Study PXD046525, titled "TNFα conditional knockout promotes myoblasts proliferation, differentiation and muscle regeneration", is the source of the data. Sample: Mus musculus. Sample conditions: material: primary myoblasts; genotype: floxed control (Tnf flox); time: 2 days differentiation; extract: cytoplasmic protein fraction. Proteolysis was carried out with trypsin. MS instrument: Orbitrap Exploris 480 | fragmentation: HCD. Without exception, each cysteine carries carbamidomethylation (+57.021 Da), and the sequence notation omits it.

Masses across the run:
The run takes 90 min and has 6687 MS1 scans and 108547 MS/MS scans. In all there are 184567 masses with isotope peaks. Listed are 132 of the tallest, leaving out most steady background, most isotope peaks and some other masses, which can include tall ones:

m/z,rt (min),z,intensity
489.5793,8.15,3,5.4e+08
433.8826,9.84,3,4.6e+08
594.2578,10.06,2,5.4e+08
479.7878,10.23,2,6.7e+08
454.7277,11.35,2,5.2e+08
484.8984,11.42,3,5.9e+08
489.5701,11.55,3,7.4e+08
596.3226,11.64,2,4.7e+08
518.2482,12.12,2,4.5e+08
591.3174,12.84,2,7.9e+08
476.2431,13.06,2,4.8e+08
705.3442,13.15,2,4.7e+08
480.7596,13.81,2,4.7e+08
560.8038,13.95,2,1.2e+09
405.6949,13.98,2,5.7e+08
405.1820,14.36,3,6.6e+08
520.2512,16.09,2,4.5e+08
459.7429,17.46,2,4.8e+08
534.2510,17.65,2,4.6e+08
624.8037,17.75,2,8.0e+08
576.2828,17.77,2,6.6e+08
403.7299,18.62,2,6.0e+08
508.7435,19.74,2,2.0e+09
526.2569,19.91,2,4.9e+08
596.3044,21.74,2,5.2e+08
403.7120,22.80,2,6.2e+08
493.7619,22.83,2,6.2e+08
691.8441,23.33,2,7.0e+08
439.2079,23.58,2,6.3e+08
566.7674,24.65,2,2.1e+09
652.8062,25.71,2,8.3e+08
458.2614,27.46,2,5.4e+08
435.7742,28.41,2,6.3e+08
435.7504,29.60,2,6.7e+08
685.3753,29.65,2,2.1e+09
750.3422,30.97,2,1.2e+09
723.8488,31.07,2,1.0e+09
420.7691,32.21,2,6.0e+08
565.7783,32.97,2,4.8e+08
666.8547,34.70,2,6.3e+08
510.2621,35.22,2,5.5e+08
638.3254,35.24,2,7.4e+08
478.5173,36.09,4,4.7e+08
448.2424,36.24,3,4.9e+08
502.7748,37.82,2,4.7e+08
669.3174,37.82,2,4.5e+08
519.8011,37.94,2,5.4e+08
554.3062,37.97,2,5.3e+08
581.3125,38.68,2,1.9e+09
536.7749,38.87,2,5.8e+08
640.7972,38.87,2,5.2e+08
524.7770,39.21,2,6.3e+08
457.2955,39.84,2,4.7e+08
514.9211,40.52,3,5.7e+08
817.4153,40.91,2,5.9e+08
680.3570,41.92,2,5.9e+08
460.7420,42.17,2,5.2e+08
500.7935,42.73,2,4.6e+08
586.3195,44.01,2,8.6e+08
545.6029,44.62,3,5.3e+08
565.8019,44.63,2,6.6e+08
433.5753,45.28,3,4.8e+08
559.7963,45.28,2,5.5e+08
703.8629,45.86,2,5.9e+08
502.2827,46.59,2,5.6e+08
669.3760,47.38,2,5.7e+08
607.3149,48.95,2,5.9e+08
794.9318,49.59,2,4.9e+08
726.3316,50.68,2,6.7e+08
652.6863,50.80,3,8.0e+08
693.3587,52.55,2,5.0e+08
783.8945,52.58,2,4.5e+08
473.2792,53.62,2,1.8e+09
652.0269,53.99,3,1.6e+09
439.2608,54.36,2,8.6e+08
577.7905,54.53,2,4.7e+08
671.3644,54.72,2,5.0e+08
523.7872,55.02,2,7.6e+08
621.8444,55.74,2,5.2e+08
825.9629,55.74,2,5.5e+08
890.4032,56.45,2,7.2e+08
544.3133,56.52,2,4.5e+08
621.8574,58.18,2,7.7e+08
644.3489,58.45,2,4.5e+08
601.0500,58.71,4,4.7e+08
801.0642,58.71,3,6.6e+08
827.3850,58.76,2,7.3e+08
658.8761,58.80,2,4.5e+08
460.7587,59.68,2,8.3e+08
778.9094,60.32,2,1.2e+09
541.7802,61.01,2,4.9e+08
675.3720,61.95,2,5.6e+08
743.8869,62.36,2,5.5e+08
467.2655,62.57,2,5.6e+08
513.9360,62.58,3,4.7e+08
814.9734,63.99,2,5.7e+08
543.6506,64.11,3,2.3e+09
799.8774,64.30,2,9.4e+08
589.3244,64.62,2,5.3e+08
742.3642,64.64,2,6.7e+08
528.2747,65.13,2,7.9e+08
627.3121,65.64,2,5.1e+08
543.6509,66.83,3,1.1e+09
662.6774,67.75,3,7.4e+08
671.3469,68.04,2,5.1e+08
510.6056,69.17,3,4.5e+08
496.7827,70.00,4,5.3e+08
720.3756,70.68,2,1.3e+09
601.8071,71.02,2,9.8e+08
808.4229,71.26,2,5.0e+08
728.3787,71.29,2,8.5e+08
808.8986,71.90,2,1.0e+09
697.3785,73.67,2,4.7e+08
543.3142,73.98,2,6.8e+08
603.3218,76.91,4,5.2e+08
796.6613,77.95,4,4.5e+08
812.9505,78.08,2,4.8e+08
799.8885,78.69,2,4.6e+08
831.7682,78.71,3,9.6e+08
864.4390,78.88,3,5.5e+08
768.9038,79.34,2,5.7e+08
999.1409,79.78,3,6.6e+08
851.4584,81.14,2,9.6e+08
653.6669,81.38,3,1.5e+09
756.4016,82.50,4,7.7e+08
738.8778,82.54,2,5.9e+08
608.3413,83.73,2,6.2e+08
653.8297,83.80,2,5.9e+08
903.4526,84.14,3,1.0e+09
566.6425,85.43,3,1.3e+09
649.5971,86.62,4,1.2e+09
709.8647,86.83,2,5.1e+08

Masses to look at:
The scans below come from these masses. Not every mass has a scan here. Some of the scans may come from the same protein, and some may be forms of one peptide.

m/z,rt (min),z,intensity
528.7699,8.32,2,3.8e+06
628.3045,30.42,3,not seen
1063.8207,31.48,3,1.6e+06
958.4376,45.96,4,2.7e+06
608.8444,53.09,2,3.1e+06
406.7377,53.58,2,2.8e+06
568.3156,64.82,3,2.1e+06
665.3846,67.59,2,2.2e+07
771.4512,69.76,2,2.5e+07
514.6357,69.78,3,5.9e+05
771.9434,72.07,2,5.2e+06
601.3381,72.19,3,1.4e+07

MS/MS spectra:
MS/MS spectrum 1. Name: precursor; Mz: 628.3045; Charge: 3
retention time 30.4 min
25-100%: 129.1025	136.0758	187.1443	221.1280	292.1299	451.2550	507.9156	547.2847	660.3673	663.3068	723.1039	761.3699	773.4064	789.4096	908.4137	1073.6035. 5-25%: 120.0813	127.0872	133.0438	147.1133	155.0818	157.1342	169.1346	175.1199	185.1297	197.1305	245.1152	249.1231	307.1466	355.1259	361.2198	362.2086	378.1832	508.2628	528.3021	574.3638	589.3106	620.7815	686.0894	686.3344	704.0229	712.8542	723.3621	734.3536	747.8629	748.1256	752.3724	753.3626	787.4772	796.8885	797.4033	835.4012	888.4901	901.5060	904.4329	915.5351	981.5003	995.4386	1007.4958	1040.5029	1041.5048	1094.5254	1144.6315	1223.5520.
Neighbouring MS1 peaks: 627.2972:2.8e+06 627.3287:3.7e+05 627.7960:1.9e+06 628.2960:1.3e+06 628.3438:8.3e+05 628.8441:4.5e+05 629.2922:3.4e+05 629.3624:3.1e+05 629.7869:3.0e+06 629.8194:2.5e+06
Candidate peptides:
1. KFSNQETCVEIGESVR	very strong
Marked peaks:
120.0813  immonium F
133.0438  immonium C(cam)
175.1199  y1
361.2198  y3
547.2847  y5
660.3673  y6
734.3536  b6
789.4096  y7
835.4012  b7
888.4901  y8
995.4386  b8
1223.5520  b10

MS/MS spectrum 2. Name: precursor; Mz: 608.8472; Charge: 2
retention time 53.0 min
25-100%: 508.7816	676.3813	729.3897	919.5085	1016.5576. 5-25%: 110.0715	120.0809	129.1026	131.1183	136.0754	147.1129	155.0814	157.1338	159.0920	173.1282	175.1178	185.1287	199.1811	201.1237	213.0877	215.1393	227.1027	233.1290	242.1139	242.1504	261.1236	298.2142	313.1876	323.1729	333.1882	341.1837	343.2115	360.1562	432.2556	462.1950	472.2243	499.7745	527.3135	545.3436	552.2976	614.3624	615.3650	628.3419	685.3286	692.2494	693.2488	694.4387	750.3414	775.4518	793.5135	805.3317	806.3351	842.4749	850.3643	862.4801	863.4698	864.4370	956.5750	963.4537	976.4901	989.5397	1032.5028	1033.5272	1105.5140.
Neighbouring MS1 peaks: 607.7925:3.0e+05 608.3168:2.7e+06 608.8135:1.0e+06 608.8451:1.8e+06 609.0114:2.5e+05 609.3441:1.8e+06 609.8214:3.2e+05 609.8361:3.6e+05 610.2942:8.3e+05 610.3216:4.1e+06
Candidate peptides:
1. LSPGSVMLVSAR	strong
Marked peaks:
155.0814  int PG
173.1282  a2
175.1178  y1
201.1237  b2
242.1139  int SPG
333.1882  y3
341.1837  int PGSV
432.2556  y4
472.2243  int PGSVM
499.7745  y10-H2O^2
508.7816  y10^2
545.3436  y5
552.2976  y11^2
676.3813  y6
775.4518  y7
862.4801  y8
919.5085  y9
1016.5576  y10

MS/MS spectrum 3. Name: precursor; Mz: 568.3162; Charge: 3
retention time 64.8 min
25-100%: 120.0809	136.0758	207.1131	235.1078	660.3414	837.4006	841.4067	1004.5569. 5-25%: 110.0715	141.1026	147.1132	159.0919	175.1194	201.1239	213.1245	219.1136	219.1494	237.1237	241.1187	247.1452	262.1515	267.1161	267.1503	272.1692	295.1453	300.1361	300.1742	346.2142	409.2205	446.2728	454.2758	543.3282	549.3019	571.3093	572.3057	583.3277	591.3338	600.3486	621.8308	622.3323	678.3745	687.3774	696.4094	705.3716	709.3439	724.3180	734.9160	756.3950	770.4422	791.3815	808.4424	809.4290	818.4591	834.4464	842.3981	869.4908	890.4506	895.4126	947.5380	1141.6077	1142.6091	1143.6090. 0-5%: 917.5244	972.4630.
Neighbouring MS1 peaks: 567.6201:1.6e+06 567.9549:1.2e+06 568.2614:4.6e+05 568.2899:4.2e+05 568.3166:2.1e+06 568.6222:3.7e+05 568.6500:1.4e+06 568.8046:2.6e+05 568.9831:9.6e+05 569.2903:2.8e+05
Candidate peptides:
1. YAILTHGIFSGPAISR	very strong
Marked peaks:
110.0715  immonium H
120.0809  immonium F
136.0758  immonium Y
175.1194  y1
201.1239  int IS
207.1131  a2
235.1078  b2
262.1515  y2
272.1692  y5^2
409.2205  y8-NH3^2
446.2728  y4
543.3282  y5
571.3093  y11^2
583.3277  y6-NH3
600.3486  y6
621.8308  y12^2
622.3323  y12^2 13C
678.3745  y13^2
687.3774  y7
734.9160  y14^2
756.3950  b7
770.4422  y15^2
834.4464  y8
869.4908  b8
947.5380  y9
1004.5569  y10
1141.6077  y11
1142.6091  b11-H2O
1143.6090  b11-H2O 13C

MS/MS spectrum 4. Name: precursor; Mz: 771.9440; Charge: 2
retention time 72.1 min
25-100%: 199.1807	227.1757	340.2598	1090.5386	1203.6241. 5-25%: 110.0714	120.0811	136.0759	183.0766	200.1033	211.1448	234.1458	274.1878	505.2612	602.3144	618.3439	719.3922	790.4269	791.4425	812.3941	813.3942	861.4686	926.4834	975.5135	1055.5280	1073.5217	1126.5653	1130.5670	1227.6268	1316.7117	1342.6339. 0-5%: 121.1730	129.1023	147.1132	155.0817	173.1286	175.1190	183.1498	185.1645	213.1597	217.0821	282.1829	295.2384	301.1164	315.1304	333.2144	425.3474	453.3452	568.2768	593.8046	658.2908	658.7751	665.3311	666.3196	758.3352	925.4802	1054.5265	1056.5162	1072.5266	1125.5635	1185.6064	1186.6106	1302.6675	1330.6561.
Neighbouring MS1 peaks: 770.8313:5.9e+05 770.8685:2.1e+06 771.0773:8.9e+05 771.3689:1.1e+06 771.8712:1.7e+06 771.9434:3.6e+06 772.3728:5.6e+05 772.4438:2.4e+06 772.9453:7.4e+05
Candidate peptides:
1. LLLIN(deam)NAATLGDVSK	strong
Marked peaks:
129.1023  y1-H2O
147.1132  y1
199.1807  a2
227.1757  b2
234.1458  y2
301.1164  int N(deam)NA
333.2144  y3
340.2598  b3
425.3474  a4
453.3452  b4
505.2612  y5
593.8046  y12-NH3^2
602.3144  y12^2
618.3439  y6
719.3922  y7
790.4269  y8
861.4686  y9
975.5135  y10
1072.5266  y11-H2O
1073.5217  y11-NH3
1090.5386  y11
1185.6064  y12-H2O
1186.6106  y12-NH3
1203.6241  y12
1316.7117  y13

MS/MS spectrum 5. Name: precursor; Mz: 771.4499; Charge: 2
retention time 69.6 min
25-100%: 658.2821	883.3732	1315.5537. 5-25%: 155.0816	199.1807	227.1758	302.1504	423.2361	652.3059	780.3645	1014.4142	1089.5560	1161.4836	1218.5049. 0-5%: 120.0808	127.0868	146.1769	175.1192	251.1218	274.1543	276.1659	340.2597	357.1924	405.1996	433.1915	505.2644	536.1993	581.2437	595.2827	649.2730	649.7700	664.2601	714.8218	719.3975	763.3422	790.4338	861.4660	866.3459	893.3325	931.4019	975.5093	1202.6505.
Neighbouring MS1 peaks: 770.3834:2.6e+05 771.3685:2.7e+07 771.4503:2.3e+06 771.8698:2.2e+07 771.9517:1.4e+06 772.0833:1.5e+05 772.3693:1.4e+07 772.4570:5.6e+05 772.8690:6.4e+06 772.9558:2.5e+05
Compared with scan 4, this peptide measures about 0.99 Da lighter. Shared peaks include scan 4's b2, b3, y5, y7, y8, y9 and y10. Moved by the same mass: that scan's y11 to 1089.5560, y12 to 1202.6505.
Candidate peptides:
1. LLLINNAATLGDVSK	strong
Marked peaks:
199.1807  a2
227.1758  b2
340.2597  b3
505.2644  y5
719.3975  y7
790.4338  y8
861.4660  y9
975.5093  y10
1089.5560  y11
1202.6505  y12

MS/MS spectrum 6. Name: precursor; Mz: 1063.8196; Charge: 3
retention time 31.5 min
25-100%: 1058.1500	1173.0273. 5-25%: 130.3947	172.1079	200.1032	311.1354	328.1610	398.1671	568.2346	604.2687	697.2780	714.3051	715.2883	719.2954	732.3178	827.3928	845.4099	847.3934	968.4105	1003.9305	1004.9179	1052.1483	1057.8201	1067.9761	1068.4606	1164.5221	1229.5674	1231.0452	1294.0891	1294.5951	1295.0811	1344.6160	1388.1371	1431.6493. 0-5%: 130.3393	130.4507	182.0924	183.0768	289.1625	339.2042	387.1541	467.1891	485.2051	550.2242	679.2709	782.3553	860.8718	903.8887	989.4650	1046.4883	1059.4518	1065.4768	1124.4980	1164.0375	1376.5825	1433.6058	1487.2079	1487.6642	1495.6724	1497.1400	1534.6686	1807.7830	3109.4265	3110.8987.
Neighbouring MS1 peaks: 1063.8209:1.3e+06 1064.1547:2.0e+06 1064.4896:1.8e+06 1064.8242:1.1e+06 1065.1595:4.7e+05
Candidate peptides:
1. QAQSSTEIPLQAESGQGTEEEAAKDGEENR	very strong
Marked peaks:
172.1079  a2
182.0924  b2-H2O
183.0768  b2-NH3
200.1032  b2
289.1625  y2
311.1354  b3-NH3
328.1610  b3
339.2042  int PLQ
398.1671  b4-NH3
485.2051  b5-NH3
604.2687  y5
714.3051  b7-H2O
715.2883  b7-NH3
719.2954  y6
732.3178  b7
827.3928  b8-H2O
845.4099  b8
847.3934  y7
903.8887  y17^2
968.4105  y18^2
989.4650  y9
1003.9305  y19^2
1057.8201  p-H2O^3
1058.1500  p-NH3^3
1059.4518  y20-NH3^2
1124.4980  y21^2
1164.0375  y22-H2O^2
1164.5221  y22-NH3^2
1173.0273  y22^2
1229.5674  y23^2
1294.0891  y24^2
1294.5951  y24^2 13C
1344.6160  y25^2
1376.5825  y12
1388.1371  y26^2
1431.6493  y27^2
1495.6724  y28^2
1534.6686  y14

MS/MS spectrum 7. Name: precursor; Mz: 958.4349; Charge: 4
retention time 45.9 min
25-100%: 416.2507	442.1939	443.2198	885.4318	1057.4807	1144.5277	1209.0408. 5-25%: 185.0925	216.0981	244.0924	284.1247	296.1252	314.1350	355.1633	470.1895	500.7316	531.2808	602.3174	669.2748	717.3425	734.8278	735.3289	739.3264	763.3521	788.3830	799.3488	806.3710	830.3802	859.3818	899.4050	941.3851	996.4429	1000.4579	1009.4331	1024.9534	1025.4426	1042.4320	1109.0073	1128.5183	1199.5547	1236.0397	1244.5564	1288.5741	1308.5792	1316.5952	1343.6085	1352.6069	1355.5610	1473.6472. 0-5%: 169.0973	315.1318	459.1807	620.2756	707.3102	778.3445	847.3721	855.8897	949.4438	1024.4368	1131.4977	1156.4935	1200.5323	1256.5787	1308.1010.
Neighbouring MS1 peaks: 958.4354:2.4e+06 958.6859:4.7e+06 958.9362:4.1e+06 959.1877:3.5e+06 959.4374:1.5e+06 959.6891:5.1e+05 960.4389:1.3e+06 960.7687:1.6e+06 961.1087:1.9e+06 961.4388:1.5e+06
Candidate peptides:
1. SPEQPAESDTPSELELSGHGPAAEASGAAGDPADADPATK	strong
Marked peaks:
169.0973  int PA
185.0925  b2
216.0981  int ASG
244.0924  int AGD
284.1247  int DPA
296.1252  b3-H2O
314.1350  b3
315.1318  int AAGD
355.1633  int PEQ
416.2507  y4
442.1939  b4
443.2198  y9^2
470.1895  int PADAD
500.7316  y10^2
531.2808  y5
602.3174  y6
620.2756  y14-NH3^2
717.3425  y7
739.3264  b7
788.3830  y8
799.3488  y18-NH3^2
885.4318  y9
941.3851  b9
996.4429  b19^2
1000.4579  y10
1024.9534  b20^2
1042.4320  b10
1057.4807  y11
1109.0073  b22^2
1128.5183  y12
1144.5277  b23^2
1199.5547  y13
1200.5323  b24-NH3^2
1209.0408  b24^2
1236.0397  b25-NH3^2
1244.5564  b25^2
1256.5787  y14
1316.5952  b27^2
1343.6085  y15
1355.5610  b13
1473.6472  b31^2

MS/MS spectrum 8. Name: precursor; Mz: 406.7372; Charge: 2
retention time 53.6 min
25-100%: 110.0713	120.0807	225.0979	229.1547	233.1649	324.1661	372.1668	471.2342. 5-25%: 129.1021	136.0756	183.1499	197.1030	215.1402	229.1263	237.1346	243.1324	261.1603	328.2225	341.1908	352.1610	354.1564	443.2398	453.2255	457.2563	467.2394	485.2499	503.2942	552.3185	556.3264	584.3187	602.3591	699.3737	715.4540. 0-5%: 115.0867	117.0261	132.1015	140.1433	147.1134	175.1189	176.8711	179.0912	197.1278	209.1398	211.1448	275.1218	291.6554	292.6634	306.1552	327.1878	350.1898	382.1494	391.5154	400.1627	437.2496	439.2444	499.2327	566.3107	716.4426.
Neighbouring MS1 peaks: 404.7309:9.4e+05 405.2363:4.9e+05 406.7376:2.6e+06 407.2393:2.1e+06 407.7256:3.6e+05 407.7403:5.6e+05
Candidate peptides:
1. LFSHVPL	strong
Marked peaks:
110.0713  immonium H
120.0807  immonium F
132.1015  y1
197.1030  int SH-CO
197.1278  int VP
209.1398  int HV-CO
211.1448  y2-H2O
225.0979  int SH
229.1547  y2
233.1649  a2
237.1346  int HV
243.1324  b4^2
261.1603  b2
292.6634  b5^2
306.1552  int SHV-H2O
324.1661  int SHV
328.2225  y3
341.1908  b6^2
350.1898  y6^2
354.1564  int FSH-H2O
372.1668  int FSH
457.2563  a4
467.2394  b4-H2O
471.2342  int FSHV
485.2499  b4
552.3185  y5
556.3264  a5
566.3107  b5-H2O
584.3187  b5
699.3737  y6

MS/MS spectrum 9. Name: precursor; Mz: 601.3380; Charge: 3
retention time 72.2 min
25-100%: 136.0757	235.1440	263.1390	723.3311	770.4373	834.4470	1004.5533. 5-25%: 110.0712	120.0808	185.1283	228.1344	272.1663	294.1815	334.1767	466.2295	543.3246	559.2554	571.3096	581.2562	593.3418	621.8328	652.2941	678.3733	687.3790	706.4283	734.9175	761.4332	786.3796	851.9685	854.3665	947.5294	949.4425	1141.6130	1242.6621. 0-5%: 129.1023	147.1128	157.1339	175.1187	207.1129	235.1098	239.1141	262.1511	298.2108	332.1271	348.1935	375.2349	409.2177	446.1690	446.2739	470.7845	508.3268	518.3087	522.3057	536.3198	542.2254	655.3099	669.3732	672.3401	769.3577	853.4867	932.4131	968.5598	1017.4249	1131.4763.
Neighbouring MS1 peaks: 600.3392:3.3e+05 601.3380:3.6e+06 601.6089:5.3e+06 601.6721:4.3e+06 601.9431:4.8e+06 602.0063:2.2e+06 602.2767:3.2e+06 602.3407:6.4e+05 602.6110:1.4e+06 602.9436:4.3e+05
Relative to scan 3, the neutral mass is about 99.07 Da heavier. The peaks in common include that scan's y9, y10, y11, y11^2, y12^2, y13^2, y14^2 and y15^2. Shifted by that mass: that scan's b2 to 334.1767 (b3 here), b8 to 968.5598 (b9 here).
Candidate peptides:
1. VYAILTHGIFSGPAISR	very strong
Marked peaks:
110.0712  immonium H
120.0808  immonium F
136.0757  immonium Y
157.1339  int AI-CO
175.1187  y1
185.1283  int AI
207.1129  int YA-CO
235.1098  int YA
235.1440  a2
239.1141  int TH
262.1511  y2
263.1390  b2
272.1663  y5^2
298.2108  int AIL
334.1767  b3
348.1935  int YAI
375.2349  y3
409.2177  y8-NH3^2
446.2739  y4
543.3246  y5
571.3096  y11^2
621.8328  y12^2
669.3732  y7-H2O
678.3733  y13^2
687.3790  y7
734.9175  y14^2
761.4332  y15-H2O^2
770.4373  y15^2
834.4470  y8
851.9685  y16^2
947.5294  y9
968.5598  b9
1004.5533  y10
1141.6130  y11
1242.6621  y12
Likely interfering peptide: LNMEAINYMAADGDFK [z=3] - y1 147.1128, b2 228.1344, y2 294.1815, y4 466.2295, b5 559.2554, y5 581.2562, y6 652.2941, b6 672.3401, y7 723.3311, b7 786.3796, y8 854.3665, b8 949.4425, y10 1131.4763

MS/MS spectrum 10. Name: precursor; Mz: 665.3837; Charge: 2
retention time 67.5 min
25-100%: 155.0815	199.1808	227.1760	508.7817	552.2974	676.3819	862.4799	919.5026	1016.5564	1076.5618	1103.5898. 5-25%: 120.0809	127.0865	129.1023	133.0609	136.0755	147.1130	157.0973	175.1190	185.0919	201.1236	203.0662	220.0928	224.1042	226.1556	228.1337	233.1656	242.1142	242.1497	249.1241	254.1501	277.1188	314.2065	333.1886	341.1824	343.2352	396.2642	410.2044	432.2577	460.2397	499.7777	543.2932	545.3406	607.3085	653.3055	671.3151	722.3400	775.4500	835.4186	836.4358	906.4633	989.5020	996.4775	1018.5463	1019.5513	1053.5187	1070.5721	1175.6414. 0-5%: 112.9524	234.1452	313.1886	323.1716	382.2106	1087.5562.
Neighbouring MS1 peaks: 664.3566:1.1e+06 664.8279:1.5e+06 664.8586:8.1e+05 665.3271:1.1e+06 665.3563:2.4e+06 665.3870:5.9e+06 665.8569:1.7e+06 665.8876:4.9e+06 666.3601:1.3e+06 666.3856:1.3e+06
Compared with scan 2, this peptide measures about 113.07 Da heavier. The peaks in common include that scan's y5, y6, y7, y8, y9, y10, y10^2 and y11^2.
Candidate peptides:
1. LLSPGSVMLVSAR	very strong
Marked peaks:
157.0973  int SP-CO
175.1190  y1
185.0919  int SP
199.1808  a2
201.1236  int LS
224.1042  int SPG-H2O
227.1760  b2
242.1142  int SPG
314.2065  b3
333.1886  y3
341.1824  int PGSV
432.2577  y4
499.7777  y10-H2O^2
508.7817  y10^2
543.2932  y11-H2O^2
545.3406  y5
552.2974  y11^2
676.3819  y6
775.4500  y7
862.4799  y8
919.5026  y9
1016.5564  y10
1103.5898  y11
Likely interfering peptide: GPVGLAIDFPESK [z=2] - y1 147.1130, b2 155.0815, y2 234.1452, b3 254.1501, y4 460.2397, y5 607.3085, y6 722.3400, y7 835.4186, y8 906.4633, y10 1076.5618

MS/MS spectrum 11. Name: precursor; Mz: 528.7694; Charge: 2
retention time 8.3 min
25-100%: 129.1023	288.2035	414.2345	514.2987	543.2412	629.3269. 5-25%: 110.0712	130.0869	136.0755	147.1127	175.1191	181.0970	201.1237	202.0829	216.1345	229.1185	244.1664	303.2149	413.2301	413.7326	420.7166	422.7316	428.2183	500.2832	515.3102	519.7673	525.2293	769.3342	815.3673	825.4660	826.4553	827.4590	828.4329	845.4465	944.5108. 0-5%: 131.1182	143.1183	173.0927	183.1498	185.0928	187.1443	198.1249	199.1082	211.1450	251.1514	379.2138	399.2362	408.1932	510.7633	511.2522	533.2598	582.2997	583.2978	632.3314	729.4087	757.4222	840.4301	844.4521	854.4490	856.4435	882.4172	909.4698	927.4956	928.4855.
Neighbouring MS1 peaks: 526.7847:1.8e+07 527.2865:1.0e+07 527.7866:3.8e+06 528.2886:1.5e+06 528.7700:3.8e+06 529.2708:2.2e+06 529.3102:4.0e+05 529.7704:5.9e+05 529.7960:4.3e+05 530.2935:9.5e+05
Candidate peptides:
1. ET(-h2o)SKDPELR	moderate
2. E(-h2o)TSKDPELR	very weak
The peaks do not settle the modification site.
Marked peaks for the first candidate:
175.1191  y1
185.0928  a2
198.1249  int SK-H2O
216.1345  int SK
288.2035  y2
379.2138  y6^2
399.2362  y3-H2O
422.7316  y7^2
428.2183  b4
514.2987  y4
519.7673  p-H2O^2
525.2293  b5-H2O
543.2412  b5
629.3269  y5
757.4222  y6
769.3342  b7
844.4521  y7
882.4172  b8
909.4698  y8-H2O
927.4956  y8

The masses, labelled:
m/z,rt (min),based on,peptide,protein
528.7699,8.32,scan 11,ET(-h2o)SKDPELR (site uncertain),Spr
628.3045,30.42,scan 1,KFSNQETCVEIGESVR,Prps1
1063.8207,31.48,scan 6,QAQSSTEIPLQAESGQGTEEEAAKDGEENR,Akap12
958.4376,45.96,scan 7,SPEQPAESDTPSELELSGHGPAAEASGAAGDPADADPATK,Akap12
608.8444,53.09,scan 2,LSPGSVMLVSAR,Spr
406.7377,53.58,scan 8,LFSHVPL,Prps1 (or a close relative)
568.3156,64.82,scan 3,YAILTHGIFSGPAISR,Prps1 (or a close relative)
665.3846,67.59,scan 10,LLSPGSVMLVSAR,Spr
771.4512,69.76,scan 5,LLLINNAATLGDVSK,Spr
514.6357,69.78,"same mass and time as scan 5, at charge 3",LLLINNAATLGDVSK,Spr
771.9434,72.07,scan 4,LLLIN(deam)NAATLGDVSK,Spr
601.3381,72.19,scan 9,VYAILTHGIFSGPAISR,Prps1 (or a close relative)

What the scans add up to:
- Scans 1, 3, 8 and 9: 4 peptides of Ribose-phosphate pyrophosphokinase 1 (Prps1, Q9D7G0). These scans cover residues 34-49, 244-260 and 312-318 of its 318 residues. 3 of the peptides could also come from a close relative.
- Scans 2, 4, 5, 10 and 11: 4 peptides of Sepiapterin reductase (Spr, Q64105). These scans cover residues 31-43, 96-110 and 212-220 of its 261 residues.
- Scans 6 and 7: 2 peptides of A-kinase anchor protein 12 (Akap12, Q9WTQ5). These scans cover residues 11-50 and 231-260 of its 1684 residues.